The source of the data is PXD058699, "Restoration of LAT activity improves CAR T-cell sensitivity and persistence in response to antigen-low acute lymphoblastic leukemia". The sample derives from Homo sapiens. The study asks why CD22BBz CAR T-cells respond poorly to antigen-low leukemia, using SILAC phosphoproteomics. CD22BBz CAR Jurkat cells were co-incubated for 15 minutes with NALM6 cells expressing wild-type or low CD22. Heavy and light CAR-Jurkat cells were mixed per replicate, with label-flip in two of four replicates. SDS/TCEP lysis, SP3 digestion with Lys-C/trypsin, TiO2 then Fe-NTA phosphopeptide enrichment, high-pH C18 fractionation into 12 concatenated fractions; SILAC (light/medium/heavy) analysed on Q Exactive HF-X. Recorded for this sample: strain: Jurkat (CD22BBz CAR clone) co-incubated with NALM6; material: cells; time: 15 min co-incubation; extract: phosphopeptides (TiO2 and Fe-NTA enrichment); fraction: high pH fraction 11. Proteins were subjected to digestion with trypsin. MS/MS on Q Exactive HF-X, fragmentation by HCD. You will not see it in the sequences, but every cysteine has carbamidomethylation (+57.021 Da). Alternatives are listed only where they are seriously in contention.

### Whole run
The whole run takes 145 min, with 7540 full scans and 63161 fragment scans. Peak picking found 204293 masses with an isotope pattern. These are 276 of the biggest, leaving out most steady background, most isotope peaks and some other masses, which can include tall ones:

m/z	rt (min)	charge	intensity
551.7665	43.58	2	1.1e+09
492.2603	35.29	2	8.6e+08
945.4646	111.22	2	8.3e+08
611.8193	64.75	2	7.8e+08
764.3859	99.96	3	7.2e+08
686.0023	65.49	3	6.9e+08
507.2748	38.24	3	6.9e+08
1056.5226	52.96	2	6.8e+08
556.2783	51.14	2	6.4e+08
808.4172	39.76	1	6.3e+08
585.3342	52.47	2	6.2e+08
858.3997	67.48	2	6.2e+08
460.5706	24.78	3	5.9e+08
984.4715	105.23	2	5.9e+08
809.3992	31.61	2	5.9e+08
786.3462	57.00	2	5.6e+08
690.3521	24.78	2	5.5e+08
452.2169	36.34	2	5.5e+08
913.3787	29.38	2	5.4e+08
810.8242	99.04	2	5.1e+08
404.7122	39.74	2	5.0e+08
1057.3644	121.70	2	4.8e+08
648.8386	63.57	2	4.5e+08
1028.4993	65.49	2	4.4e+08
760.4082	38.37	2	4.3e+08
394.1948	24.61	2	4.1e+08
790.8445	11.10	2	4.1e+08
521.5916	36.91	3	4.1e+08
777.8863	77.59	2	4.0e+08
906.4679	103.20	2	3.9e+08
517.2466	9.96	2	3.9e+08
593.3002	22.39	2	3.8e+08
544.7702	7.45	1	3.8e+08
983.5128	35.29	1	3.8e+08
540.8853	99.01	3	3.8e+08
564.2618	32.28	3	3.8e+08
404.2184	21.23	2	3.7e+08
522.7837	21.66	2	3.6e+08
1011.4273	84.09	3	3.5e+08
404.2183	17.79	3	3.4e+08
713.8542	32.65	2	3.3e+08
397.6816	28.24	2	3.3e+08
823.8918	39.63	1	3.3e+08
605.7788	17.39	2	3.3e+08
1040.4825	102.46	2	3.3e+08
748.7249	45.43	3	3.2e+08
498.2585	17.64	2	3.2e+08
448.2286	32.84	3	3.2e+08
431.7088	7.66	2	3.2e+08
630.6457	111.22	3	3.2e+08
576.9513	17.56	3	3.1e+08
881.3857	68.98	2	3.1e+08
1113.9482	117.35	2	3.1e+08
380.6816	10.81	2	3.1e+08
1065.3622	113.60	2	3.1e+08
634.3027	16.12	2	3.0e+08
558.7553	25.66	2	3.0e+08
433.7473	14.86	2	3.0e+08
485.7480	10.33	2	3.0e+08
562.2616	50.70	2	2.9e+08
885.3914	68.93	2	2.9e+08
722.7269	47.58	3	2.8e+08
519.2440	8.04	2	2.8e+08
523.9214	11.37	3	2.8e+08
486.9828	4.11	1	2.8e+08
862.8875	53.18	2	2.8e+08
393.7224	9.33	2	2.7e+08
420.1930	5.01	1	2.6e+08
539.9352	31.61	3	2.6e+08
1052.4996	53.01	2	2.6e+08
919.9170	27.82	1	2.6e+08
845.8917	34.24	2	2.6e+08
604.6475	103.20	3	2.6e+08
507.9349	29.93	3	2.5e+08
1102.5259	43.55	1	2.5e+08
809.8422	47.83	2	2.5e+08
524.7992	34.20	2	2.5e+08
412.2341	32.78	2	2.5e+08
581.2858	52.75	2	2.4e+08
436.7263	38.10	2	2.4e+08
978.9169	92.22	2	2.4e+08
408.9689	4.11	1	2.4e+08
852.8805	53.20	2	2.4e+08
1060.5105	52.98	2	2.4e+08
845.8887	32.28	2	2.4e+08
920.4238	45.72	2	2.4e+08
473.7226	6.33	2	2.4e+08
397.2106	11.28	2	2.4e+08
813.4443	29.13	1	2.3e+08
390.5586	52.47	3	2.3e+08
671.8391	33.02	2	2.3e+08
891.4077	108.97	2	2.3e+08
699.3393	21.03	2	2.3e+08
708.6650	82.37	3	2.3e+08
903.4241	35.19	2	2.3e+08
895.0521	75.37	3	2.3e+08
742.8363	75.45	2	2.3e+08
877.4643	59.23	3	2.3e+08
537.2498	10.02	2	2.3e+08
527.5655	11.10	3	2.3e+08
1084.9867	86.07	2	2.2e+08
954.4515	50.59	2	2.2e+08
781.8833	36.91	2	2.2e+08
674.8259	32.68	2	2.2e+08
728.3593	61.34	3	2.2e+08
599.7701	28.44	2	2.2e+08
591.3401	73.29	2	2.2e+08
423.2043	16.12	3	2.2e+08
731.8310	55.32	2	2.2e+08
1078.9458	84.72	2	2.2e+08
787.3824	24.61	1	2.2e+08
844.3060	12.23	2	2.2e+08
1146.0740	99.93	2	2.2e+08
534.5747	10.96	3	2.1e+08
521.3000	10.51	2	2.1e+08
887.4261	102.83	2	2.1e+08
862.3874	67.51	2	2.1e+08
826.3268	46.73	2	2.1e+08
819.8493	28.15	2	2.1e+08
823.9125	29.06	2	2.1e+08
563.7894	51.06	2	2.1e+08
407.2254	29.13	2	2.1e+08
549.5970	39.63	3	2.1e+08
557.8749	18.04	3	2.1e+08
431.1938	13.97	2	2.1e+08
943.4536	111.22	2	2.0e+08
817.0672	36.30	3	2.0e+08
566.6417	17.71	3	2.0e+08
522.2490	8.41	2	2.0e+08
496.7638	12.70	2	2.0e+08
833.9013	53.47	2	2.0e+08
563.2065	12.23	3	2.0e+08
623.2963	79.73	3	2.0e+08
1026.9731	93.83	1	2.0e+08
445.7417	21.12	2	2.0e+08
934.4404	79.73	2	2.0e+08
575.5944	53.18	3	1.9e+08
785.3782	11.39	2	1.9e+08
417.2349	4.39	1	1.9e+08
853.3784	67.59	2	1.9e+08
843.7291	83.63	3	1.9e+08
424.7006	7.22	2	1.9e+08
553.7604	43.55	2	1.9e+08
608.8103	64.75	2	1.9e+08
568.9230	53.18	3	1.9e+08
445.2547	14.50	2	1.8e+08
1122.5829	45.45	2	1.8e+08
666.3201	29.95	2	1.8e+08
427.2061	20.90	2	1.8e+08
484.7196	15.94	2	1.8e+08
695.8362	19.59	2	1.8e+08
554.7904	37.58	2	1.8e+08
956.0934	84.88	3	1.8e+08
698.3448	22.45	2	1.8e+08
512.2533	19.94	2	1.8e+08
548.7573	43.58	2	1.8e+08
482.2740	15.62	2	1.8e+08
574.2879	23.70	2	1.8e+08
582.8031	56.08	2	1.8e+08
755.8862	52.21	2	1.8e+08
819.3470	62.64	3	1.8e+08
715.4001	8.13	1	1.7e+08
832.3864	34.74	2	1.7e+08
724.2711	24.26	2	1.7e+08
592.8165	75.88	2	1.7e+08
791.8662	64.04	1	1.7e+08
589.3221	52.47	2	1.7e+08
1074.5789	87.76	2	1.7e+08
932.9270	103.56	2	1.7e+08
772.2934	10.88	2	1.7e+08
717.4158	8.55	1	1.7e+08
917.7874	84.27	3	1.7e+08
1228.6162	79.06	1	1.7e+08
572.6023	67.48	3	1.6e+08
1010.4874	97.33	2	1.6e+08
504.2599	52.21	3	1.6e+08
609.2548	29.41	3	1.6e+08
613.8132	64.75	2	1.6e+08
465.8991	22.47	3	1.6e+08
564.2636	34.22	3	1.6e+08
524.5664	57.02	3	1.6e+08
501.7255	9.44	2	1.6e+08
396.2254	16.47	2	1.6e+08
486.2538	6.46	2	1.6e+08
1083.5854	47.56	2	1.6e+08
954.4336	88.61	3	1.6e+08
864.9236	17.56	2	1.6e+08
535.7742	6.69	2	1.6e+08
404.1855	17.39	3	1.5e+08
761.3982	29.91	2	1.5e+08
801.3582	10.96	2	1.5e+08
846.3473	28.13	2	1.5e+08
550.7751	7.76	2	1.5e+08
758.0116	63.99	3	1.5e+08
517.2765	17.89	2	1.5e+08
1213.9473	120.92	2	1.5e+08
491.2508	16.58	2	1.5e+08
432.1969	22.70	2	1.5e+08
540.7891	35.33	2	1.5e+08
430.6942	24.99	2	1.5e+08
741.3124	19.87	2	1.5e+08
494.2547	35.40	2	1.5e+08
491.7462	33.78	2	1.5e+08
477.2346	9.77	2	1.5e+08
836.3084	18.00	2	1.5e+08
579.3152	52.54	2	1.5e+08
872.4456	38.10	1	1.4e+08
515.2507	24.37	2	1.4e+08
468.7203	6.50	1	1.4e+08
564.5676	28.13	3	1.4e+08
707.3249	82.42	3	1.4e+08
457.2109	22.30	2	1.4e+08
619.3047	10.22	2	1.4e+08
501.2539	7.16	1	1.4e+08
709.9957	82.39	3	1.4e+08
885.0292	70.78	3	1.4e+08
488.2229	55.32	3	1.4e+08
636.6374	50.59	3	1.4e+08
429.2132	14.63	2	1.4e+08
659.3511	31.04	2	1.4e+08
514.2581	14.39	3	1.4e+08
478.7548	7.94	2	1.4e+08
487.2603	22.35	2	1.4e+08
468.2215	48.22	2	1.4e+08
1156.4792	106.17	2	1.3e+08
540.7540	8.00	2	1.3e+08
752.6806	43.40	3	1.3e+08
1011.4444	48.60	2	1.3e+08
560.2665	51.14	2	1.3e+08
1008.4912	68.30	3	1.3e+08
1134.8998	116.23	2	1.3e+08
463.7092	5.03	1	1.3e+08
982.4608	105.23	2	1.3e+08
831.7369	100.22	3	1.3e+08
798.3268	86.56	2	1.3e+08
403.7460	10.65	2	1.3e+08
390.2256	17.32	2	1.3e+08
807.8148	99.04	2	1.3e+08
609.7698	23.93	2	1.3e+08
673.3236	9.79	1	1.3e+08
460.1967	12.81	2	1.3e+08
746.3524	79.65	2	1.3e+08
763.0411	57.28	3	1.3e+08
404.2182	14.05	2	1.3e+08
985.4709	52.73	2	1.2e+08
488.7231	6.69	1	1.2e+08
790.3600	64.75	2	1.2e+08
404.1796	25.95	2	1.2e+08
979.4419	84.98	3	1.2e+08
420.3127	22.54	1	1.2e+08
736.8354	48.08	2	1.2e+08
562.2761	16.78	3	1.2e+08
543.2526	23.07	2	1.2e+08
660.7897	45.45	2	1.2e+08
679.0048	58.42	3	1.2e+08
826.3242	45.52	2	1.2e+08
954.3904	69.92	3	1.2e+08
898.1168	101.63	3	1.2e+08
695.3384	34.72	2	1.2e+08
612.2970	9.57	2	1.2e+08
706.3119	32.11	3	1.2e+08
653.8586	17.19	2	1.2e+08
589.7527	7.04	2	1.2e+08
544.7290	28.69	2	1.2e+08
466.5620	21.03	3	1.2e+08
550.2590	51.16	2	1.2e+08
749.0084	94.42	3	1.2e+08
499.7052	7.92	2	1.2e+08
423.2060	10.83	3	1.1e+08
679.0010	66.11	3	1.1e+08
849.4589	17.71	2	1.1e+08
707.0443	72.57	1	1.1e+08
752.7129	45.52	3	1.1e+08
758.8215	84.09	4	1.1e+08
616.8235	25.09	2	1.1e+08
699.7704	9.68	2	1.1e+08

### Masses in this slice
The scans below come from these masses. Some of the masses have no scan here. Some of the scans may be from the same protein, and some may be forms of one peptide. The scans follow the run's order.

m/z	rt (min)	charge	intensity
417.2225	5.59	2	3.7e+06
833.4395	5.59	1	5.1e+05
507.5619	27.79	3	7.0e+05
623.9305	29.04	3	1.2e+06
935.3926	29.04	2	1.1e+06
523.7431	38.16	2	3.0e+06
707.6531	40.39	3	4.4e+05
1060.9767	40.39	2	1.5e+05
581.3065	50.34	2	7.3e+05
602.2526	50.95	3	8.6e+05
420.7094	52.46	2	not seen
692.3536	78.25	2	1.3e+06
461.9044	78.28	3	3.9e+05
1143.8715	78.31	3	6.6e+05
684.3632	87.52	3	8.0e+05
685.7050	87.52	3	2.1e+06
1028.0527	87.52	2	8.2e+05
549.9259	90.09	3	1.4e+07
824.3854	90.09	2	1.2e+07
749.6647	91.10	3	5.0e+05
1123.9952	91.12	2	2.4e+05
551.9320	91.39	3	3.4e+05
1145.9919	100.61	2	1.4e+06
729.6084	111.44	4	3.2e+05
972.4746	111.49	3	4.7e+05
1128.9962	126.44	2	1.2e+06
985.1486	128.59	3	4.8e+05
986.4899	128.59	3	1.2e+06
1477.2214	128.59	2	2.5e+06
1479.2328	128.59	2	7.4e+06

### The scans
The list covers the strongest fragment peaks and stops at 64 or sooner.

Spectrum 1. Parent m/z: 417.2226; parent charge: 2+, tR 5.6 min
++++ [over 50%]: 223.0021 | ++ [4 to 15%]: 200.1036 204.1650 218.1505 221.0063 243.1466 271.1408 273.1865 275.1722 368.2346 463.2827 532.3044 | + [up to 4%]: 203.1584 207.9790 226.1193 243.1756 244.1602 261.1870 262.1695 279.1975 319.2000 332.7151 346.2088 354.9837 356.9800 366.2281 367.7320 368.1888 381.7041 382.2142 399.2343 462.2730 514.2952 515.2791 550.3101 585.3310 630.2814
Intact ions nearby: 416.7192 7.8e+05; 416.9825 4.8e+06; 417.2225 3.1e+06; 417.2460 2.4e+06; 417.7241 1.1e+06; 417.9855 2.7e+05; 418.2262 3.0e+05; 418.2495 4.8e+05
Annotation: y2 at 279.1975; y3 at 366.2281; y4 at 463.2827; y5 at 630.2814; y6(2+) at 381.7041; b2 at 204.1650; y2-H2O at 261.1870; y2-NH3 at 262.1695; y5-H3PO4 at 532.3044; y6-H3PO4(2+) at 332.7151; b3-H3PO4 at 273.1865; b6-H3PO4 at 585.3310; p-H3PO4(2+) at 368.2346
Rank 1: AK[Label:2H(4)]S[Phospho]PSQK[Label:2H(4)]
Match confidence: high

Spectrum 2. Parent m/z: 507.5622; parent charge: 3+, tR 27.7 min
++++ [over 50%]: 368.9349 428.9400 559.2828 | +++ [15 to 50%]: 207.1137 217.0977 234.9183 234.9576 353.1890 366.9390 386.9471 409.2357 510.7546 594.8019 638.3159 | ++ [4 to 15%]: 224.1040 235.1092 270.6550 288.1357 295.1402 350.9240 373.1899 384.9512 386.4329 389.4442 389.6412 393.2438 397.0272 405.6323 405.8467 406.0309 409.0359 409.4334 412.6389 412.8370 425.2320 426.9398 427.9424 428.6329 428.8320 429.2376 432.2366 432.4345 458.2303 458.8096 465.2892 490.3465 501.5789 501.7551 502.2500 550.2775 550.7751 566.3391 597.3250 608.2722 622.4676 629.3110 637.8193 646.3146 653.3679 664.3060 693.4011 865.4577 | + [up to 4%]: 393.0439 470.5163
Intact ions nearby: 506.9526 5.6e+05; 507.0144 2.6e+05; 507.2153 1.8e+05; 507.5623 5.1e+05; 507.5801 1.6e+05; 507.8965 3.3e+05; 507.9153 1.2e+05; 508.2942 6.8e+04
Annotation: y3 at 353.1890; y10(2+) at 608.2722; y10(3+) at 405.8467; b2 at 235.1092; y9-H3PO4(2+) at 510.7546; y10-H3PO4(2+) at 559.2828; y11-H3PO4(2+) at 594.8019; y12-H3PO4(2+) at 638.3159; b2-H2O at 217.0977; b3-H2O at 288.1357; a2 at 207.1137
Rank 1: FSAPPSR[Label:13C(6)]S[Phospho]HDGDR[Label:13C(6)]
Match confidence: low
Other possibilities: FSAPPS[Phospho]R[Label:13C(6)]SHDGDR[Label:13C(6)] [low]
Localization is not certain.

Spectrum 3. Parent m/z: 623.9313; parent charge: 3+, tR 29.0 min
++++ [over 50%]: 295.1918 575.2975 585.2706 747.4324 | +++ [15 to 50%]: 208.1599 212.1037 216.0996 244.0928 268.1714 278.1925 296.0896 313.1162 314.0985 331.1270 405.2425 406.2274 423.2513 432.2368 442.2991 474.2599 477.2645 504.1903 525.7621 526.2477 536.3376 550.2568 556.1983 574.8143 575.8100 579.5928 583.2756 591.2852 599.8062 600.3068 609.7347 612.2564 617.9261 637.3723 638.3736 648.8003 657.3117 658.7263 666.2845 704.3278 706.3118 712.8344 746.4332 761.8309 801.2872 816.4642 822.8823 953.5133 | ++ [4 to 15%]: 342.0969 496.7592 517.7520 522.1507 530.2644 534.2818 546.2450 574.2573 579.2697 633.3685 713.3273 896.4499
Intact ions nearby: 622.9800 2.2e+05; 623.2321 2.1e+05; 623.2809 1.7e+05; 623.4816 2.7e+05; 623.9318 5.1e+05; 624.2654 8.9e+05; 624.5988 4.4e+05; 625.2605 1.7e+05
Annotation: y2 at 208.1599; y3 at 295.1918; y4 at 423.2513; y5 at 536.3376; y7 at 747.4324; y9(2+) at 526.2477; y10(2+) at 583.2756; y11(2+) at 648.8003; y12(2+) at 706.3118; b2 at 216.0996; b3 at 331.1270; y4-H2O at 405.2425; y4-NH3 at 406.2274; y8-H3PO4 at 816.4642; y9-H3PO4 at 953.5133; y9-H3PO4(2+) at 477.2645; y10-H3PO4(2+) at 534.2818; y10-H2O(2+) at 574.2573; y11-H3PO4(2+) at 599.8062; y12-H3PO4(2+) at 657.3117; y13-NH3(2+) at 761.8309; b3-H2O at 313.1162; b3-NH3 at 314.0985; b5-H2O at 556.1983; b7-H2O at 801.2872; b11-H2O(2+) at 658.7263; p-H3PO4(3+) at 591.2852; p-H2O(3+) at 617.9261; internal PN at 212.1037; internal DQ at 244.0928; y11-H3PO4(2+)+i at 600.3068
Rank 1: QSDQDMNHS[Phospho]PNIQSGK[Label:2H(4)]
Match confidence: high

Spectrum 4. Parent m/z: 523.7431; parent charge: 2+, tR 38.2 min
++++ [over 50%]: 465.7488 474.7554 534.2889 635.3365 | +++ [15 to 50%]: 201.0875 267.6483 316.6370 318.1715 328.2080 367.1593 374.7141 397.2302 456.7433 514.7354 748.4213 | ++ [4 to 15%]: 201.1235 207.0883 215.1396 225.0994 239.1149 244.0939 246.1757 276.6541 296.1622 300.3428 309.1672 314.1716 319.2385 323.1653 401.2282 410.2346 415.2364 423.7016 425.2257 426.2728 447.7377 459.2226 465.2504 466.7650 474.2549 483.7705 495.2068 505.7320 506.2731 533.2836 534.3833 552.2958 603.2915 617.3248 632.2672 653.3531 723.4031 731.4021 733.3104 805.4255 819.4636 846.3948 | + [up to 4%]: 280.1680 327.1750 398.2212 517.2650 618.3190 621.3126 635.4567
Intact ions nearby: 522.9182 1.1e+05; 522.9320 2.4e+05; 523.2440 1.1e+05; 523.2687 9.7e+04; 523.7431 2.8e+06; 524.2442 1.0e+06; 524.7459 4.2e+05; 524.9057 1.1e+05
Annotation: y2 at 328.2080; y3 at 495.2068; y4 at 632.2672; y4(2+) at 316.6370; y5 at 733.3104; y5(2+) at 367.1593; y6 at 846.3948; y6(2+) at 423.7016; y7(2+) at 459.2226; b2 at 201.0875; b3 at 314.1716; y3-H3PO4 at 397.2302; y4-H3PO4 at 534.2889; y4-H3PO4(2+) at 267.6483; y5-H3PO4 at 635.3365; y5-H3PO4(2+) at 318.1715; y6-H3PO4 at 748.4213; y6-H3PO4(2+) at 374.7141; y7-H3PO4 at 819.4636; y7-H3PO4(2+) at 410.2346; b3-H2O at 296.1622; p-H3PO4(2+) at 474.7554; p-H2O(2+) at 514.7354; internal LT at 215.1396; internal TH at 239.1149
Rank 1: EALTHS[Phospho]FR[Label:13C(6)]
Match confidence: high

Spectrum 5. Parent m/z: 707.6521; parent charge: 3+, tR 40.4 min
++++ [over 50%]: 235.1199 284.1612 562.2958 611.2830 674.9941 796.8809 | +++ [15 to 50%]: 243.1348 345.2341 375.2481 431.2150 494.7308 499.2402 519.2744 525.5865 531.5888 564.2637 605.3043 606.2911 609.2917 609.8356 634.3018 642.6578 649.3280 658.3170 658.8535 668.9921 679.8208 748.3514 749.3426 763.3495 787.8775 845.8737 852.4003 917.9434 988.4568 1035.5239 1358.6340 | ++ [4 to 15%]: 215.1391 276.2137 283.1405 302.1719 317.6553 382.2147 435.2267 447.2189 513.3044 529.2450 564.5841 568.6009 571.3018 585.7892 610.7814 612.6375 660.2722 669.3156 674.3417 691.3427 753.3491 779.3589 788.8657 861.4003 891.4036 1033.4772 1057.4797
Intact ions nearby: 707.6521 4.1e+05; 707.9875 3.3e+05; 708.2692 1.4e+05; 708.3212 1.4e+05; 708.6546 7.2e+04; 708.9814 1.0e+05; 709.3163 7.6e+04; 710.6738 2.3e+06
Annotation: y3 at 382.2147; y4 at 519.2744; y5 at 634.3018; y5(2+) at 317.6553; y6 at 763.3495; y7 at 891.4036; y8 at 988.4568; y8(2+) at 494.7308; y14(2+) at 845.8737; b3 at 302.1719; b4 at 431.2150; y9-H3PO4 at 1057.4797; y9-H3PO4(2+) at 529.2450; y10-H3PO4(2+) at 585.7892; y12-H3PO4 at 1358.6340; y12-H3PO4(2+) at 679.8208; y13-H3PO4(2+) at 748.3514; y14-H3PO4(2+) at 796.8809; y15-H3PO4(2+) at 861.4003; y16-H3PO4(2+) at 917.9434; b3-H2O at 284.1612; p-H3PO4(3+) at 674.9941; internal TL at 215.1391; internal PH at 235.1199; internal LE at 243.1348
Rank 1: STLEPHSTLS[Phospho]PQEDHSNR[Label:13C(6)]
Match confidence: high

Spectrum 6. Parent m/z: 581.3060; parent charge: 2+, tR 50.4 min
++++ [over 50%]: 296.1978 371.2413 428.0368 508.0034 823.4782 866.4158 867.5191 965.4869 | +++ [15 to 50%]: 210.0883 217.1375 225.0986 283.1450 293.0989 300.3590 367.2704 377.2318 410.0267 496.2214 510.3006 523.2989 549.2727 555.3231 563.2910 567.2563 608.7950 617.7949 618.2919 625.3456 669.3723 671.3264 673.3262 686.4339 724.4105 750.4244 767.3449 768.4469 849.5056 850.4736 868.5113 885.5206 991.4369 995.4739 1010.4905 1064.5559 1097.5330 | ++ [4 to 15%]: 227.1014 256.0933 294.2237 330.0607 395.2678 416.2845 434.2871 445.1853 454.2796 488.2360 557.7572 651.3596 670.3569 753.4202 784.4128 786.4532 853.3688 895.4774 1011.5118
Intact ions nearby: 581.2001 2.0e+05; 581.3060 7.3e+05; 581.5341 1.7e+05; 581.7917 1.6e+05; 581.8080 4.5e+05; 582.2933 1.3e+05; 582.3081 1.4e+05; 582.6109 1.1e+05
Annotation: y3 at 371.2413; y6 at 767.3449; y7 at 866.4158; y8 at 965.4869; y9 at 1064.5559; b3 at 296.1978; b4 at 395.2678; y4-H3PO4 at 454.2796; y5-H3PO4 at 555.3231; y6-H3PO4 at 669.3723; y7-H3PO4 at 768.4469; y8-H3PO4 at 867.5191; a4 at 367.2704
Rank 1: PVVVNTT[Phospho]PVR
Match confidence: fairly high

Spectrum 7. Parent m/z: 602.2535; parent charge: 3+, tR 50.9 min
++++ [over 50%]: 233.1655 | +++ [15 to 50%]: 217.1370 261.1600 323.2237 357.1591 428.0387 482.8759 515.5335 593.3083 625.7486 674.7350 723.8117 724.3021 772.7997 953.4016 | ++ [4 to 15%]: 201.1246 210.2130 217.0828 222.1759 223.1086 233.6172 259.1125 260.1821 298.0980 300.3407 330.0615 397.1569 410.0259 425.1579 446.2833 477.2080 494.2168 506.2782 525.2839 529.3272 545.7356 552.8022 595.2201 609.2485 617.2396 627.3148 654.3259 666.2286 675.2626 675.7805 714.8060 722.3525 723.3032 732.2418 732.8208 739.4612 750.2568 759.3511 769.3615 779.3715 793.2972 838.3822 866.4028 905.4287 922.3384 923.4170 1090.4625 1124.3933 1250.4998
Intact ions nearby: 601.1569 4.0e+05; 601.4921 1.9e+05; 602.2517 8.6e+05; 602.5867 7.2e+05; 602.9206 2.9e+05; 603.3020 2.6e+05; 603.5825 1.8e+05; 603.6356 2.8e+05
Annotation: y2 at 222.1759; y3 at 323.2237; y5 at 525.2839; y6 at 654.3259; y11(2+) at 674.7350; y13(2+) at 772.7997; y13(3+) at 515.5335; b2 at 261.1600; y8-H3PO4 at 838.3822; y9-H3PO4 at 953.4016; y9-H3PO4(2+) at 477.2080; y10-H3PO4 at 1090.4625; y10-H3PO4(2+) at 545.7356; y11-H3PO4 at 1250.4998; y11-H3PO4(2+) at 625.7486; y11-NH3(2+) at 666.2286; y13-H3PO4(2+) at 723.8117; a2 at 233.1655; internal ES at 217.0828; internal CH at 298.0980; internal PVC at 357.1591; internal PVCH at 494.2168; internal PVCHD at 609.2485
Rank 1: LFPVCHDS[Phospho]DESDTAK[Label:2H(4)]
Match confidence: high

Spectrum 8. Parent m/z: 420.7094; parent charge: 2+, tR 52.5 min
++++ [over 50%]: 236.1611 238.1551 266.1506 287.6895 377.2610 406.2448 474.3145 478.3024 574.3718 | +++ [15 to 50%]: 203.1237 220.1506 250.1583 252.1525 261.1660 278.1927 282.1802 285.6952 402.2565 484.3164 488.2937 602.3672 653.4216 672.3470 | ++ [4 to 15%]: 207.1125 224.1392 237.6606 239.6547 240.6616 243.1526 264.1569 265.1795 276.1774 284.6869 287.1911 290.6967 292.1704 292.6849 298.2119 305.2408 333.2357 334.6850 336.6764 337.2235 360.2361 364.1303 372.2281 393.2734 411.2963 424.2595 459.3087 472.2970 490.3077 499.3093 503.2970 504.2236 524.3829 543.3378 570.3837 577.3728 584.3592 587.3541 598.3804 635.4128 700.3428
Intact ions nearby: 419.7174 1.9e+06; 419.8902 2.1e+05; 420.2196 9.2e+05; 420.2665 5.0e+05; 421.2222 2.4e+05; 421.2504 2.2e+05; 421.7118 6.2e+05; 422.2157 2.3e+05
Annotation: y4 at 406.2448; y5 at 503.2970; y5(2+) at 252.1525; y6 at 602.3672
Rank 1: AS[Phospho]VPGPAR[Label:13C(6)]
Match confidence: very low

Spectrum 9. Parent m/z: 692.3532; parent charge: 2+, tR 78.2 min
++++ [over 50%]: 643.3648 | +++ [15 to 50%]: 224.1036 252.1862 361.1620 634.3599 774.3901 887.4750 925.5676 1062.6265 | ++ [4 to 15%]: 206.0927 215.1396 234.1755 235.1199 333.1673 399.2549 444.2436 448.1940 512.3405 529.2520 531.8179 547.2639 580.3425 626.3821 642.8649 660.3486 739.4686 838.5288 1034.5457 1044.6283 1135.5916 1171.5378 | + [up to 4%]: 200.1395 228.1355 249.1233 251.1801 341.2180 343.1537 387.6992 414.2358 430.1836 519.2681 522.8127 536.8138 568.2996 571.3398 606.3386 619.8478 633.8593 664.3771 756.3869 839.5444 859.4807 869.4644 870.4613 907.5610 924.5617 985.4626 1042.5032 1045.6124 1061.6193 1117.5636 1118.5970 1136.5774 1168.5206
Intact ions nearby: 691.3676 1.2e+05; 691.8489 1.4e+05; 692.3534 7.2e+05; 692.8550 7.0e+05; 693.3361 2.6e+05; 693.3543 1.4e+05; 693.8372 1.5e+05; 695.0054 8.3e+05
Annotation: y2 at 252.1862; y3 at 399.2549; y4 at 512.3405; y5 at 626.3821; y6 at 739.4686; y7 at 838.5288; y8 at 925.5676; y9 at 1062.6265; y9(2+) at 531.8179; y10(2+) at 580.3425; b9 at 985.4626; y2-H2O at 234.1755; y8-H2O at 907.5610; y9-H2O(2+) at 522.8127; y10-H2O(2+) at 571.3398; b3-H3PO4 at 224.1036; b4-H3PO4 at 361.1620; b5-H3PO4 at 448.1940; b6-H3PO4 at 547.2639; b7-H3PO4 at 660.3486; b8-H3PO4 at 774.3901; b8-H3PO4(2+) at 387.6992; b9-H3PO4 at 887.4750; b9-H3PO4(2+) at 444.2436; b10-H3PO4 at 1034.5457; b11-H3PO4 at 1135.5916; b11-H3PO4(2+) at 568.2996; p-H3PO4(2+) at 643.3648; internal IN-CO at 200.1395; internal IN at 228.1355; internal PH at 235.1199; internal FT at 249.1233; internal INI at 341.2180; internal SVIN at 414.2358
Rank 1: GS[Phospho]PHSVINIFTK[Label:2H(4)]
Match confidence: high

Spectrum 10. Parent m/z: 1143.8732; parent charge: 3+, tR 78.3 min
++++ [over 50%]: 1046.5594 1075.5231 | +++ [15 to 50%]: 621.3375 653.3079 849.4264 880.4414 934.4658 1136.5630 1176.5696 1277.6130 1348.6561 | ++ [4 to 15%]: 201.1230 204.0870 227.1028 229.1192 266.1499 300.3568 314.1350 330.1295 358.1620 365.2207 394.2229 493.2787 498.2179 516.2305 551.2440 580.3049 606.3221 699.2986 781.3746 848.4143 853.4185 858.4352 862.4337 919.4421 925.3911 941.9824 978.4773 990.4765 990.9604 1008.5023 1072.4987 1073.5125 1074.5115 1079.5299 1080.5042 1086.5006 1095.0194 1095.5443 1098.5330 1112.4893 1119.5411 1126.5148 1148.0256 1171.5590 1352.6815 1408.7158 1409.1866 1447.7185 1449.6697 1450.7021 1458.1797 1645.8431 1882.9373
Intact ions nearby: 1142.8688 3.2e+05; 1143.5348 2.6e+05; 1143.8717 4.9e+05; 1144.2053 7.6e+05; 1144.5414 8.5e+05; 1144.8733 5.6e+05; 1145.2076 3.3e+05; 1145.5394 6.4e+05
Annotation: y4 at 394.2229; y7 at 653.3079; y9 at 849.4264; y10 at 978.4773; y11 at 1075.5231; y12 at 1176.5696; y13 at 1277.6130; y14 at 1348.6561; y15 at 1447.7185; y17 at 1645.8431; y20(2+) at 990.9604; b2 at 229.1192; b3 at 358.1620; b5 at 516.2305; b8 at 781.3746; b9 at 880.4414; b10 at 1008.5023; b11 at 1136.5630; y20-H3PO4 at 1882.9373; y20-H3PO4(2+) at 941.9824; y23-H3PO4(2+) at 1098.5330; y29-H3PO4(2+) at 1408.7158; b5-H2O at 498.2179; b9-H2O at 862.4337; b11-NH3 at 1119.5411; a2 at 201.1230; internal PE at 227.1028; internal PPA at 266.1499; internal PTD at 314.1350; internal EEA at 330.1295; internal PPAV at 365.2207; internal PPAVQ at 493.2787; internal PPAVQQ at 621.3375
Rank 1: VEEASPPAVQQPTDPAS[Phospho]PTVATTPEPVGSDAGDK[Label:2H(4)]
Match confidence: high

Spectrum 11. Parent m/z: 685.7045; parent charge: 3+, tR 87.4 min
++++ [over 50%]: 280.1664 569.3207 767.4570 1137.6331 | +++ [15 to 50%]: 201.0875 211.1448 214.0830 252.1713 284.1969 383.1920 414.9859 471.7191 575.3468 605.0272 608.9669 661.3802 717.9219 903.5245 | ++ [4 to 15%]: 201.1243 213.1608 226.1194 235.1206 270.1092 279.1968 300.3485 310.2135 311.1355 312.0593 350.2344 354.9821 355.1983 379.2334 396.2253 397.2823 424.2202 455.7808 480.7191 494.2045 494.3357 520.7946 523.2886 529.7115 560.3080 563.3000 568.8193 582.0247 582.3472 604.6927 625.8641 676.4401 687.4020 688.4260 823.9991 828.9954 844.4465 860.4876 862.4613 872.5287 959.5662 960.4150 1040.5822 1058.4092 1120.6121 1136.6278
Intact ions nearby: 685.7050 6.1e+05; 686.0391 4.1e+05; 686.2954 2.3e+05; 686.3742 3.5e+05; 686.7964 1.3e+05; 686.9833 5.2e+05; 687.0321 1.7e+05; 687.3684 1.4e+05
Annotation: y2 at 279.1968; y3 at 350.2344; y5 at 575.3468; y6 at 688.4260; y8 at 903.5245; y9 at 1040.5822; y9(2+) at 520.7946; y10 at 1137.6331; y10(2+) at 569.3207; y11(2+) at 625.8641; y12(2+) at 661.3802; y13(2+) at 717.9219; y14(2+) at 767.4570; y15(2+) at 823.9991; y16(2+) at 872.5287; b3 at 312.0593; y10-NH3 at 1120.6121; b3-H3PO4 at 214.0830; b4-H3PO4 at 311.1355; b5-H3PO4 at 424.2202; b6-H3PO4 at 523.2886; internal PI at 211.1448; internal IV at 213.1608; internal PQ at 226.1194; internal PH at 235.1206; internal VLA at 284.1969; internal PIV at 310.2135; internal IVLA at 397.2823; internal PIVLA at 494.3357
Rank 1: SGS[Phospho]PIVLALPHSQLPQAQK[Label:2H(4)]
Match confidence: medium
Other possibilities: S[Phospho]GSPIVLALPHSQLPQAQK[Label:2H(4)] [very low]
Localization is not certain.

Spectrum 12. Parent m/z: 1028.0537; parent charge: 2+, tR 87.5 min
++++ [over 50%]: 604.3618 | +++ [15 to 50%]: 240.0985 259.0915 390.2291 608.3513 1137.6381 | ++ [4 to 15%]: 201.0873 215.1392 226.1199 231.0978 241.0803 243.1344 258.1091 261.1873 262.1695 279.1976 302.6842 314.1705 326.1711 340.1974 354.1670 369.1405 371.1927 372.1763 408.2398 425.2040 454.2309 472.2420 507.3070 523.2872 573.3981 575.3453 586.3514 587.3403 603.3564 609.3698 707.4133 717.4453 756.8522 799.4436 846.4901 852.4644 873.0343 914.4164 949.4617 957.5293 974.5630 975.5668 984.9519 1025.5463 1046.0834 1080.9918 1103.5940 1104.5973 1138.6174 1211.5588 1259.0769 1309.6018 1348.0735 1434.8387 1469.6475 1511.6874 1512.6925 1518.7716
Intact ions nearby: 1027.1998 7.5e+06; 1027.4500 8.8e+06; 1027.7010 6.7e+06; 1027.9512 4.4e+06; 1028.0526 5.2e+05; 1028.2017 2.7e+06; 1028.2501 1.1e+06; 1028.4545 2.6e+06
Annotation: y2 at 279.1976; y5 at 575.3453; y10 at 1137.6381; y13 at 1434.8387; y2-H2O at 261.1873; y2-NH3 at 262.1695; b6-H3PO4 at 523.2872; b8-H3PO4 at 707.4133
Rank 1: S[Phospho]GSPIVLALPHSQLPQAQK[Label:2H(4)]
Match confidence: medium
Other possibilities: SGS[Phospho]PIVLALPHSQLPQAQK[Label:2H(4)] [very low]
Localization is not certain.

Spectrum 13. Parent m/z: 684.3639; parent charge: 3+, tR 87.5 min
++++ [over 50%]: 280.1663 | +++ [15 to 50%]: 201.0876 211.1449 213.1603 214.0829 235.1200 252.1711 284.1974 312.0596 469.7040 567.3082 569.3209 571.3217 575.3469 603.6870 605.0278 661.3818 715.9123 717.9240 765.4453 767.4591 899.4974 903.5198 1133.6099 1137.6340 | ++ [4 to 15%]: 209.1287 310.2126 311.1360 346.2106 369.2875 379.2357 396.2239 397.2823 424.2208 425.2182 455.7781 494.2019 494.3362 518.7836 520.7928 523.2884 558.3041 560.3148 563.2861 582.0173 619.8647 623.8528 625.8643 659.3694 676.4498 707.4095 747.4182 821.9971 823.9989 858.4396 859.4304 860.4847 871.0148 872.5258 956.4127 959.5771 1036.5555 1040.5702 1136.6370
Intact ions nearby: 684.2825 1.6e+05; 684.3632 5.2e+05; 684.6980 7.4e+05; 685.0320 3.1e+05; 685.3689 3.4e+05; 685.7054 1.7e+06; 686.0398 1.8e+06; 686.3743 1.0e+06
Annotation: y3 at 346.2106; y5 at 571.3217; y8 at 899.4974; y9 at 1036.5555; y9(2+) at 518.7836; y10 at 1133.6099; y10(2+) at 567.3082; y11(2+) at 623.8528; y12(2+) at 659.3694; y13(2+) at 715.9123; y14(2+) at 765.4453; b3 at 312.0596; y10-H2O(2+) at 558.3041; b3-H3PO4 at 214.0829; b4-H3PO4 at 311.1360; b5-H3PO4 at 424.2208; b6-H3PO4 at 523.2884; b8-H3PO4 at 707.4095; internal VLA at 284.1974; internal PIV at 310.2126; internal IVLA at 397.2823; internal PQAQ at 425.2182; internal PIVLA at 494.3362
Rank 1: SGS[Phospho]PIVLALPHSQLPQAQK
Match confidence: medium
Other possibilities: S[Phospho]GSPIVLALPHSQLPQAQK [very low]
Localization is not certain.

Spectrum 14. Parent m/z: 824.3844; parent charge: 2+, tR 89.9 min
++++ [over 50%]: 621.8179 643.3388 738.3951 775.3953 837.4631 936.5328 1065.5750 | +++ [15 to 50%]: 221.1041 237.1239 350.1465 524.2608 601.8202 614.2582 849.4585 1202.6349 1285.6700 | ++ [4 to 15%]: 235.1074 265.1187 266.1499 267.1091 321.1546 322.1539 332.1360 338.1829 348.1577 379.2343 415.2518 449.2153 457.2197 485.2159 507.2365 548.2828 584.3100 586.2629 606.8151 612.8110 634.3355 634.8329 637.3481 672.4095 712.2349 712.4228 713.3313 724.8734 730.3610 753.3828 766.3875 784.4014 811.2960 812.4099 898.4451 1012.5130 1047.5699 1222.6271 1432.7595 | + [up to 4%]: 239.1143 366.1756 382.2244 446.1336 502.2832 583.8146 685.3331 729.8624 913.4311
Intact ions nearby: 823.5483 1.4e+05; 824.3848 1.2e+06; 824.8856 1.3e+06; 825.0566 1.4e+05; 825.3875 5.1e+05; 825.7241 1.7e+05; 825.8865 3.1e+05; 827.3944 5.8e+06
Annotation: y2 at 338.1829; y3 at 524.2608; y4 at 637.3481; y5 at 738.3951; y6 at 837.4631; y7 at 936.5328; y8 at 1065.5750; y9 at 1202.6349; y9(2+) at 601.8202; b2 at 265.1187; b3 at 446.1336; b5 at 712.2349; b6 at 811.2960; y2-NH3 at 321.1546; y3-NH3 at 507.2365; y8-H2O at 1047.5699; y10-H3PO4 at 1285.6700; y10-H3PO4(2+) at 643.3388; y11-H3PO4(2+) at 724.8734; b3-H3PO4 at 348.1577; b4-H3PO4 at 485.2159; b5-H3PO4 at 614.2582; b6-H3PO4 at 713.3313; a2 at 237.1239; p-H3PO4(2+) at 775.3953; internal HE-CO at 239.1143; internal HE at 267.1091; internal HEV at 366.1756
Rank 1: TYT[Phospho]HEVVTLWYR
Match confidence: high

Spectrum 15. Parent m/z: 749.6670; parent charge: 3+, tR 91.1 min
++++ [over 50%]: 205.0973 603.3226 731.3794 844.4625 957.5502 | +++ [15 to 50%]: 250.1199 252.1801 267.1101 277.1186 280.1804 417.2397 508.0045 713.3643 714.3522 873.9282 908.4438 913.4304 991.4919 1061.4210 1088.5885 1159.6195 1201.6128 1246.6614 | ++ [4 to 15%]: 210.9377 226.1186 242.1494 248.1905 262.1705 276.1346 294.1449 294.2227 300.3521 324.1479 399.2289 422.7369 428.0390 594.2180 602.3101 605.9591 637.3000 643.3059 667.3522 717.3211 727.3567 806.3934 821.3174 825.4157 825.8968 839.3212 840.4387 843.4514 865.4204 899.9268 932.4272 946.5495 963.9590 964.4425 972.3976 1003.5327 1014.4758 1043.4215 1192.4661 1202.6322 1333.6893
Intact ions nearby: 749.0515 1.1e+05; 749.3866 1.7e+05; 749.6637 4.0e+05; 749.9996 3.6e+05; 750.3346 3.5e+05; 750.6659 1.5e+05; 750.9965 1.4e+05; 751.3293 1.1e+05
Annotation: y2 at 280.1804; y3 at 417.2397; y4 at 603.3226; y5 at 731.3794; y6 at 844.4625; y6(2+) at 422.7369; y7 at 957.5502; y8 at 1088.5885; y9 at 1159.6195; y10 at 1246.6614; y11 at 1333.6893; y11(2+) at 667.3522; y15(2+) at 873.9282; b2 at 205.0973; y2-H2O at 262.1705; y3-H2O at 399.2289; y5-H2O at 713.3643; y5-NH3 at 714.3522; y15-NH3(2+) at 865.4204; y16-H3PO4(2+) at 908.4438; b11-H3PO4 at 1061.4210; b12-H3PO4 at 1192.4661; internal LQ at 242.1494; internal HE at 267.1101; internal FE at 277.1186; internal WH at 324.1479
Rank 1: GFES[Phospho]PSDNSSAMLLQWHEK[Label:2H(4)]
Match confidence: high

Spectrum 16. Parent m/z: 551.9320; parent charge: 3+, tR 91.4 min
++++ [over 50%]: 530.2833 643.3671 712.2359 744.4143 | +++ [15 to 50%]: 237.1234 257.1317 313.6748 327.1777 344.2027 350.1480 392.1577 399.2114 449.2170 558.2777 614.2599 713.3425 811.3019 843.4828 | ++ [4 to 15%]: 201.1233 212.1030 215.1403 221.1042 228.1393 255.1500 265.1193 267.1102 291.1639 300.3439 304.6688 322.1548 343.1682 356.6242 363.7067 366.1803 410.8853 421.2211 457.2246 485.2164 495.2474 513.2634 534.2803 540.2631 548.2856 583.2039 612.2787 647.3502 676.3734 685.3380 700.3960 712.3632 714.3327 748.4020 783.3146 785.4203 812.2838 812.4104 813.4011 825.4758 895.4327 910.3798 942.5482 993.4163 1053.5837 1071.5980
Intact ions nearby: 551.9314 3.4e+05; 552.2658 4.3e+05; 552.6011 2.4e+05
Against scan 14, this peptide measures about 6.02 Da heavier. The peaks in common include scan 14's b2, b5 and b6. Shifted by that mass: that scan's y2 to 344.2027, y3 to 530.2833, y4 to 643.3671, y5 to 744.4143, y6 to 843.4828.
Annotation: y2 at 344.2027; y3 at 530.2833; y4 at 643.3671; y5 at 744.4143; y6 at 843.4828; y7 at 942.5482; y8 at 1071.5980; b2 at 265.1193; b5 at 712.2359; b5(2+) at 356.6242; b6 at 811.3019; b7 at 910.3798; y2-NH3 at 327.1777; y3-NH3(2+) at 257.1317; y4-NH3(2+) at 313.6748; y5-H2O(2+) at 363.7067; y6-H2O at 825.4758; y8-H2O at 1053.5837; b4-H3PO4 at 485.2164; b5-H3PO4 at 614.2599; b8-H2O at 993.4163; b8-H3PO4(2+) at 457.2246; a2 at 237.1234; a6 at 783.3146; internal VT at 201.1233; internal TL at 215.1403; internal HE at 267.1102; internal WY-CO at 322.1548; internal WY at 350.1480; internal HEV at 366.1803
Rank 1: TYT[Phospho]HEVVTLWYR[Label:13C(6)]
Match confidence: medium
Other possibilities: T[Phospho]YTHEVVTLWYR[Label:13C(6)] [very low]
Localization is not certain.

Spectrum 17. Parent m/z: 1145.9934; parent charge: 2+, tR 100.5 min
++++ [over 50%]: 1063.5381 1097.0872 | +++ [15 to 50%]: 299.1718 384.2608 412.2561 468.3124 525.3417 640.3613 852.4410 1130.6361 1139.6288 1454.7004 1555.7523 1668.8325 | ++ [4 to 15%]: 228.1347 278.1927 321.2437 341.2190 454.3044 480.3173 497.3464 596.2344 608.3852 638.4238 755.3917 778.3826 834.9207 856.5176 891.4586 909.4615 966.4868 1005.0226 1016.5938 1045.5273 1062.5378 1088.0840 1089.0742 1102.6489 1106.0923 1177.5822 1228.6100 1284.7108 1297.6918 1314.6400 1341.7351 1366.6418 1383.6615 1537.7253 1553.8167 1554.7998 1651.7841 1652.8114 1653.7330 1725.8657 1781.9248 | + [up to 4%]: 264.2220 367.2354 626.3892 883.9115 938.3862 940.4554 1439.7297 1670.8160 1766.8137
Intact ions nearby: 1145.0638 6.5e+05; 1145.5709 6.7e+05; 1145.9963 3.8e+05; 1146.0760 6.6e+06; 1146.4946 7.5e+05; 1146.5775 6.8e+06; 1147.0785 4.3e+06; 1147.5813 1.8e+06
Annotation: y8 at 856.5176; y11 at 1139.6288; y13 at 1297.6918; y17(2+) at 938.3862; y15-H3PO4(2+) at 755.3917
Rank 1: AASADS[Phospho]TT[Phospho]EGTPADGFTVLSTK[Label:2H(4)]
Match confidence: very low
Other possibilities: AAS[Phospho]ADSTT[Phospho]EGTPADGFTVLSTK[Label:2H(4)] [very low]; AASADST[Phospho]T[Phospho]EGTPADGFTVLSTK[Label:2H(4)] [very low]
Localization is not certain.

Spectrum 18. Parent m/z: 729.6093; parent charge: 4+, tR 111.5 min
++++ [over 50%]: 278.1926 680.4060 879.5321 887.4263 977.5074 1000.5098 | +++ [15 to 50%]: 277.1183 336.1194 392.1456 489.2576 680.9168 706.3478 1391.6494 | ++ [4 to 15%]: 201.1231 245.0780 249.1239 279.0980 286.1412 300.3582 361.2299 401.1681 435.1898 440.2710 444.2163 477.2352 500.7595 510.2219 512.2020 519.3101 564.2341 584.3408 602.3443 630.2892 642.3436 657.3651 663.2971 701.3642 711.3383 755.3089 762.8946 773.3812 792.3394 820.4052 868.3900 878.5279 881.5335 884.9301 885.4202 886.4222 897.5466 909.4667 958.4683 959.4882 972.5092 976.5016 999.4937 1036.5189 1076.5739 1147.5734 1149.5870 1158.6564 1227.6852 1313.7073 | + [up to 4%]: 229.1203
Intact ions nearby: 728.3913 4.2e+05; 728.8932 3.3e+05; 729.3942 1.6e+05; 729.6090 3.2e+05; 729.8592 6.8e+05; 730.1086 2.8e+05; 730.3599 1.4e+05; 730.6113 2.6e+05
Annotation: y2 at 278.1926; y8 at 977.5074; y8(2+) at 489.2576; y9 at 1076.5739; y12(2+) at 706.3478; y13(2+) at 762.8946; y14(2+) at 820.4052; y15(2+) at 884.9301; y16(2+) at 958.4683; b6 at 642.3436; b7 at 773.3812; b8 at 887.4263; b8(2+) at 444.2163; b9 at 1000.5098; b9(2+) at 500.7595; b10 at 1147.5734; b12 at 1391.6494; y3-H3PO4 at 361.2299; y8-H3PO4 at 879.5321; y8-H3PO4(2+) at 440.2710; y12-H3PO4 at 1313.7073; y12-H3PO4(2+) at 657.3651; y16-H3PO4(2+) at 909.4667; a9 at 972.5092; internal DI-CO at 201.1231; internal DI at 229.1203; internal ED at 245.0780; internal FE-CO at 249.1239; internal FE at 277.1183; internal DY at 279.0980; internal DIG at 286.1412; internal GDY at 336.1194; internal FED at 392.1456; internal DIGD at 401.1681; internal GDYV at 435.1898; internal PPEAD at 510.2219; internal PSTTK[Label:2H(4)] at 519.3101
Rank 1: K[Label:2H(4)]PPEADMNIFEDIGDYVPSTTK[Label:2H(4)]T[Phospho]PR[Label:13C(6)]
Match confidence: fairly high

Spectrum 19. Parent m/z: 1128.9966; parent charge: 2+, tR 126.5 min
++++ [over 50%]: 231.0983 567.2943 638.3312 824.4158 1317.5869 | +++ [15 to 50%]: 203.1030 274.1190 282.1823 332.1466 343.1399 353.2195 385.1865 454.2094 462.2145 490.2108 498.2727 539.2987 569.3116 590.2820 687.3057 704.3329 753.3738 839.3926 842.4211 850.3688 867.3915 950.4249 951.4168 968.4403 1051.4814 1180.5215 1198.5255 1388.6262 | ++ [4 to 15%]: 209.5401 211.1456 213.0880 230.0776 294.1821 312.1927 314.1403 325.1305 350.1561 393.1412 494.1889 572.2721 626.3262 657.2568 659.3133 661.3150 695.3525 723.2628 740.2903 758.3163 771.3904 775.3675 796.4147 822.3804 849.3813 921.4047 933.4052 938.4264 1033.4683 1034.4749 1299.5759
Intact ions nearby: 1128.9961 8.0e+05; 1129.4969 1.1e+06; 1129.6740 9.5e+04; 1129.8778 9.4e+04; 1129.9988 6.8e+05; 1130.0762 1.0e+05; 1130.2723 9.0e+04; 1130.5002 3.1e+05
Annotation: y3 at 350.1561; y11 at 1317.5869; y12 at 1388.6262; b2 at 274.1190; y2-H2O at 231.0983; y3-H2O at 332.1466; y11-H2O at 1299.5759; b3-H3PO4 at 343.1399; b4-H3PO4 at 490.2108; b7-H3PO4 at 771.3904; b8-H3PO4 at 842.4211; internal PAL at 282.1823; internal PLT-H2O at 294.1821; internal PLT at 312.1927; internal PALA at 353.2195; internal YDN at 393.1412; internal TYDN at 494.1889; internal PLTYD at 590.2820
Rank 1: WSS[Phospho]FPALAPLTYDNYTTET
Match confidence: medium
Other possibilities: WS[Phospho]SFPALAPLTYDNYTTET [very low]
Localization is not certain.

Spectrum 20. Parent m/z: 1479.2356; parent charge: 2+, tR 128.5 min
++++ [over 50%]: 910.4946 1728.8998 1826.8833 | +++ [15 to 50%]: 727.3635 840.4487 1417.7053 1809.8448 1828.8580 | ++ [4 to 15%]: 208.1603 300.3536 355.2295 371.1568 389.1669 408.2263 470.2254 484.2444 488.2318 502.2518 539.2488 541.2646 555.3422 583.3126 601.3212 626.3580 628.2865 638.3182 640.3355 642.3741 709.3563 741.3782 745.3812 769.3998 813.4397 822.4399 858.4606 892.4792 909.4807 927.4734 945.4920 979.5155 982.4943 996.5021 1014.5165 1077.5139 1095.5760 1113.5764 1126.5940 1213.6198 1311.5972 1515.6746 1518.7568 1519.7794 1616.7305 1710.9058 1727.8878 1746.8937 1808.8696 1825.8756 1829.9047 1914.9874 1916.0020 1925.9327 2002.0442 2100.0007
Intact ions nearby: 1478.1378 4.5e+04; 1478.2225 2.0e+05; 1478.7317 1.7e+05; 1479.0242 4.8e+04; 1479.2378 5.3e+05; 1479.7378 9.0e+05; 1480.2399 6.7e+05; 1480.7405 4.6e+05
Annotation: y2 at 208.1603; y3 at 355.2295; y5 at 555.3422; y6 at 642.3741; y8 at 813.4397; y9 at 910.4946; y12 at 1311.5972; y14 at 1515.6746; y15 at 1616.7305; y17 at 1826.8833; y18 at 1925.9327; y20 at 2100.0007; b4 at 389.1669; b5 at 488.2318; b6 at 601.3212; b8 at 745.3812; b9 at 858.4606; b10 at 945.4920; y9-H2O at 892.4792; y10-H3PO4 at 979.5155; y11-H3PO4 at 1126.5940; y12-H3PO4 at 1213.6198; y14-H3PO4 at 1417.7053; y14-H3PO4(2+) at 709.3563; y15-H3PO4 at 1518.7568; y17-H3PO4 at 1728.8998; y17-H2O at 1808.8696; y17-NH3 at 1809.8448; y19-H3PO4 at 1914.9874; y20-H3PO4 at 2002.0442; b4-H2O at 371.1568; b5-H2O at 470.2254; b6-H2O at 583.3126; b7-H2O at 640.3355; b8-H2O at 727.3635; b9-H2O at 840.4487; b10-H2O at 927.4734; b11-H2O at 1014.5165; b12-H2O at 1113.5764; y19-H3PO4+i at 1916.0020
Rank 1: VDSSVLGSLSSVPLTGFSFS[Phospho]PGNSSLFGK[Label:2H(4)]
Match confidence: high

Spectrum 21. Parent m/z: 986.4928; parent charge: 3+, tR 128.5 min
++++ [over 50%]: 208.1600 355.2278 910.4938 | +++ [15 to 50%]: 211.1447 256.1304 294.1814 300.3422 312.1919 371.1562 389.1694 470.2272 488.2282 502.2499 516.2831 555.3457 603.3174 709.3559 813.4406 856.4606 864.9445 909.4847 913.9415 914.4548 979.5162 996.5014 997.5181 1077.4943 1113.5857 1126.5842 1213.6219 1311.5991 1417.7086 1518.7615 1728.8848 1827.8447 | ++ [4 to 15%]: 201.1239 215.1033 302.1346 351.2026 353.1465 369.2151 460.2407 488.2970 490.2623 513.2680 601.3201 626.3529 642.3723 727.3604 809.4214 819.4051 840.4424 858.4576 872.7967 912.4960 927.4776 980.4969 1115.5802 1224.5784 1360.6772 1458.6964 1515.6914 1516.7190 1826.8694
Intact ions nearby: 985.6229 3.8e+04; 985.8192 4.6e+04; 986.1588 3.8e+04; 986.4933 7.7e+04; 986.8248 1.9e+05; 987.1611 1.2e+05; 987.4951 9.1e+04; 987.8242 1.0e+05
The same neutral mass as scan 20, at another charge and at about the same time. The peaks in common include scan 20's y3, y5, y6, y8, y9, y12, y14 and y17.
Annotation: y2 at 208.1600; y3 at 355.2278; y5 at 555.3457; y6 at 642.3723; y8 at 813.4406; y9 at 910.4938; y10 at 1077.4943; y12 at 1311.5991; y14 at 1515.6914; y17 at 1826.8694; y17(2+) at 913.9415; b2 at 215.1033; b3 at 302.1346; b4 at 389.1694; b6 at 601.3201; b9 at 858.4576; y10-H3PO4 at 979.5162; y10-H3PO4(2+) at 490.2623; y11-H3PO4 at 1126.5842; y12-H3PO4 at 1213.6219; y13-H3PO4 at 1360.6772; y14-H3PO4 at 1417.7086; y14-H3PO4(2+) at 709.3559; y15-H3PO4 at 1518.7615; y17-H3PO4 at 1728.8848; y17-H3PO4(2+) at 864.9445; b4-H2O at 371.1562; b5-H2O at 470.2272; b8-H2O at 727.3604; b9-H2O at 840.4424; b10-H2O at 927.4776; b12-H2O at 1113.5857; p-H2O(3+) at 980.4969; internal SL at 201.1239; internal PL at 211.1447; internal PLT-H2O at 294.1814; internal PLT at 312.1919; internal PLTG at 369.2151; internal PLTGF at 516.2831; internal PLTGFS at 603.3174
Rank 1: VDSSVLGSLSSVPLTGFSFS[Phospho]PGNSSLFGK[Label:2H(4)]
Match confidence: high

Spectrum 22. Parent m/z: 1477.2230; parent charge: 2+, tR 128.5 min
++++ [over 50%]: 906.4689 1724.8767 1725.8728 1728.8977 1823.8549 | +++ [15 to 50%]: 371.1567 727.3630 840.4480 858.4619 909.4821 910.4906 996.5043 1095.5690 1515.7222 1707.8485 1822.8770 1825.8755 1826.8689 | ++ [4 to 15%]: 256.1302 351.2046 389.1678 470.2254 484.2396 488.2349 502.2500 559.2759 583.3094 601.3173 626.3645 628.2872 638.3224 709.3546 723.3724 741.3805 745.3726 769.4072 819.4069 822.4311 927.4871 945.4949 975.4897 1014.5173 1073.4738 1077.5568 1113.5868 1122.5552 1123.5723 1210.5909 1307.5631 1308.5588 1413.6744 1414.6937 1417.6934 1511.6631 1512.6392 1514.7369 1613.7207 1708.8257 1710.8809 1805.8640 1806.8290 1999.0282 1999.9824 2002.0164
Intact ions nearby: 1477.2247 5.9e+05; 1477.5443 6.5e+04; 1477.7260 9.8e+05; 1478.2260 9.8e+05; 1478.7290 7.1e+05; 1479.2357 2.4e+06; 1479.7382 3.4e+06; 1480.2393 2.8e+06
Relative to scan 21, this peptide measures about 4.03 Da lighter. Recurring here: scan 21's b4, b6 and b9. Shifted by that mass: that scan's y3 to 351.2046, y9 to 906.4689, y10 to 1073.4738, y12 to 1307.5631, y14 to 1511.6631.
Annotation: y3 at 351.2046; y9 at 906.4689; y10 at 1073.4738; y12 at 1307.5631; y14 at 1511.6631; y17 at 1822.8770; b4 at 389.1678; b5 at 488.2349; b6 at 601.3173; b8 at 745.3726; b9 at 858.4619; b10 at 945.4949; y10-H3PO4 at 975.4897; y11-H3PO4 at 1122.5552; y14-H3PO4 at 1413.6744; y15-H3PO4 at 1514.7369; y17-H3PO4 at 1724.8767; b4-H2O at 371.1567; b5-H2O at 470.2254; b6-H2O at 583.3094; b8-H2O at 727.3630; b9-H2O at 840.4480; b10-H2O at 927.4871; b11-H2O at 1014.5173; b12-H2O at 1113.5868; y12+i at 1308.5588; y17-H3PO4+i at 1725.8728
Rank 1: VDSSVLGSLSSVPLTGFSFS[Phospho]PGNSSLFGK
Match confidence: high

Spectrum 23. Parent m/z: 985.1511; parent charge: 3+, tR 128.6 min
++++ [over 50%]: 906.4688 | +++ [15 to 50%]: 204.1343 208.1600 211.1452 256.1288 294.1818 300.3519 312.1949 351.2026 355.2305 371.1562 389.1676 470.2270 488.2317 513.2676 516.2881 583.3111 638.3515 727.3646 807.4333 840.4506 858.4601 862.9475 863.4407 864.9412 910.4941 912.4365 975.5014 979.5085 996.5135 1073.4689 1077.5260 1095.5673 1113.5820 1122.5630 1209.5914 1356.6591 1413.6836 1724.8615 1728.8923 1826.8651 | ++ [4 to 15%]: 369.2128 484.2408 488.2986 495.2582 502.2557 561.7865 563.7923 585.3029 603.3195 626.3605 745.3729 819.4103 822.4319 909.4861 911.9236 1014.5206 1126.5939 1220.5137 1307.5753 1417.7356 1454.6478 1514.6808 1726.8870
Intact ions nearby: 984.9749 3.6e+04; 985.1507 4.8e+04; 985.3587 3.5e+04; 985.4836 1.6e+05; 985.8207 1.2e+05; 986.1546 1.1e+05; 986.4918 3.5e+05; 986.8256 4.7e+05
The same neutral mass as scan 22, in a different charge state and at about the same time. The peaks in common include scan 22's b4, b5, b8, b9, y3, y9, y10 and y12.
Annotation: y2 at 204.1343; y3 at 351.2026; y6 at 638.3515; y9 at 906.4688; y10 at 1073.4689; y12 at 1307.5753; y13 at 1454.6478; y17(2+) at 911.9236; b4 at 389.1676; b5 at 488.2317; b8 at 745.3729; b9 at 858.4601; y11-H3PO4 at 1122.5630; y11-H3PO4(2+) at 561.7865; y12-H3PO4 at 1209.5914; y13-H3PO4 at 1356.6591; y14-H3PO4 at 1413.6836; y17-H3PO4 at 1724.8615; b4-H2O at 371.1562; b5-H2O at 470.2270; b6-H2O at 583.3111; b8-H2O at 727.3646; b9-H2O at 840.4506; b11-H2O at 1014.5206; b12-H2O at 1113.5820; internal PL at 211.1452; internal PLT-H2O at 294.1818; internal PLT at 312.1949; internal PLTG at 369.2128
Rank 1: VDSSVLGSLSSVPLTGFSFS[Phospho]PGNSSLFGK
Match confidence: high

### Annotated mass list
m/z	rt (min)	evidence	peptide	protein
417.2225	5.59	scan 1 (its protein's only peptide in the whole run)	AK[Label:2H(4)]S[Phospho]PSQK[Label:2H(4)]	MACROH2A1 (rests on one peptide)
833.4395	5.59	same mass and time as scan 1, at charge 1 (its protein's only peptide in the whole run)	AK[Label:2H(4)]S[Phospho]PSQK[Label:2H(4)]	MACROH2A1 (rests on one peptide)
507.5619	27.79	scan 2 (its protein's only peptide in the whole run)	FSAPPSR[Label:13C(6)]S[Phospho]HDGDR[Label:13C(6)] (site uncertain)	YLPM1 (rests on one peptide)
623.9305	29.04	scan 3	QSDQDMNHS[Phospho]PNIQSGK[Label:2H(4)]	CEP350
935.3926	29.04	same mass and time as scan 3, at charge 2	QSDQDMNHS[Phospho]PNIQSGK[Label:2H(4)]	CEP350
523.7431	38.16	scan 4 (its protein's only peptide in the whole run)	EALTHS[Phospho]FR[Label:13C(6)]	CCDC69 (rests on one peptide)
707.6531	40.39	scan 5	STLEPHSTLS[Phospho]PQEDHSNR[Label:13C(6)]	CEP350
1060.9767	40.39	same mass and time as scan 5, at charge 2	STLEPHSTLS[Phospho]PQEDHSNR[Label:13C(6)]	CEP350
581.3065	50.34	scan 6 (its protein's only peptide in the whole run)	PVVVNTT[Phospho]PVR	LIN54 (rests on one peptide)
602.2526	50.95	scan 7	LFPVCHDS[Phospho]DESDTAK[Label:2H(4)]	DNMT3A
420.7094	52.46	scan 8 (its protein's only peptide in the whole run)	AS[Phospho]VPGPAR[Label:13C(6)] (only a guess)	EZHIP, if the peptide is right (rests on one peptide)
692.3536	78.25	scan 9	GS[Phospho]PHSVINIFTK[Label:2H(4)]	CEP350
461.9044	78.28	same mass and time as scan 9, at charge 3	GS[Phospho]PHSVINIFTK[Label:2H(4)]	CEP350
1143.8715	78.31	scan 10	VEEASPPAVQQPTDPAS[Phospho]PTVATTPEPVGSDAGDK[Label:2H(4)]	DNMT3A
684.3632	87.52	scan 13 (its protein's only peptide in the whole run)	SGS[Phospho]PIVLALPHSQLPQAQK (site uncertain)	LIN54 (rests on one peptide)
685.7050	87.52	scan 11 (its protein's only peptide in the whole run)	SGS[Phospho]PIVLALPHSQLPQAQK[Label:2H(4)] (site uncertain)	LIN54 (rests on one peptide)
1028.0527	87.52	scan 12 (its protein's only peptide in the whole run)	S[Phospho]GSPIVLALPHSQLPQAQK[Label:2H(4)] (site uncertain)	LIN54 (rests on one peptide)
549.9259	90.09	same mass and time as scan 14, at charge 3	TYT[Phospho]HEVVTLWYR	CDK2 (or a close relative)
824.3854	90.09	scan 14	TYT[Phospho]HEVVTLWYR	CDK2 (or a close relative)
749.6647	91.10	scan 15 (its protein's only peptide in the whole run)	GFES[Phospho]PSDNSSAMLLQWHEK[Label:2H(4)]	ARPC5 (rests on one peptide)
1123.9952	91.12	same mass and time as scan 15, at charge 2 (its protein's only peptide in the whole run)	GFES[Phospho]PSDNSSAMLLQWHEK[Label:2H(4)]	ARPC5 (rests on one peptide)
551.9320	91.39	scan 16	TYT[Phospho]HEVVTLWYR[Label:13C(6)] (site uncertain)	CDK2 (or a close relative)
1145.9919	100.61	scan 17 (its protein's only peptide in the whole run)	AASADS[Phospho]TT[Phospho]EGTPADGFTVLSTK[Label:2H(4)] (only a guess)	MACROH2A1, if the peptide is right (rests on one peptide)
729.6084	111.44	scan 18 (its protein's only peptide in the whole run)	K[Label:2H(4)]PPEADMNIFEDIGDYVPSTTK[Label:2H(4)]T[Phospho]PR[Label:13C(6)]	IK (rests on one peptide)
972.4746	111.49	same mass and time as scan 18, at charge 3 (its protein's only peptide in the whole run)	K[Label:2H(4)]PPEADMNIFEDIGDYVPSTTK[Label:2H(4)]T[Phospho]PR[Label:13C(6)]	IK (rests on one peptide)
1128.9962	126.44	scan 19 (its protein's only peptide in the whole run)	WSS[Phospho]FPALAPLTYDNYTTET (site uncertain)	DUSP22 (rests on one peptide)
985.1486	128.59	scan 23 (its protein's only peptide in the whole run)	VDSSVLGSLSSVPLTGFSFS[Phospho]PGNSSLFGK	NUP50 (rests on one peptide)
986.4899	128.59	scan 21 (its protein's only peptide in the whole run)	VDSSVLGSLSSVPLTGFSFS[Phospho]PGNSSLFGK[Label:2H(4)]	NUP50 (rests on one peptide)
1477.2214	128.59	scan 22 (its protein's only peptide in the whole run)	VDSSVLGSLSSVPLTGFSFS[Phospho]PGNSSLFGK	NUP50 (rests on one peptide)
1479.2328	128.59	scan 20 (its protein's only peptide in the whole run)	VDSSVLGSLSSVPLTGFSFS[Phospho]PGNSSLFGK[Label:2H(4)]	NUP50 (rests on one peptide)

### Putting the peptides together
- Scans 3, 5 and 9: 3 peptides of Centrosome-associated protein 350 (CEP350, Q5VT06). These scans cover residues 1060-1071, 1124-1141 and 2333-2348 of its 3117 residues.
- Scans 6, 11, 12 and 13: 2 peptides of Protein lin-54 homolog (LIN54, Q6MZP7). These scans cover residues 148-166 and 392-401 of its 749 residues.
- Scans 7 and 10: 2 peptides of DNA (cytosine-5)-methyltransferase 3A (DNMT3A, Q9Y6K1). These scans cover residues 239-272 and 383-397 of its 912 residues.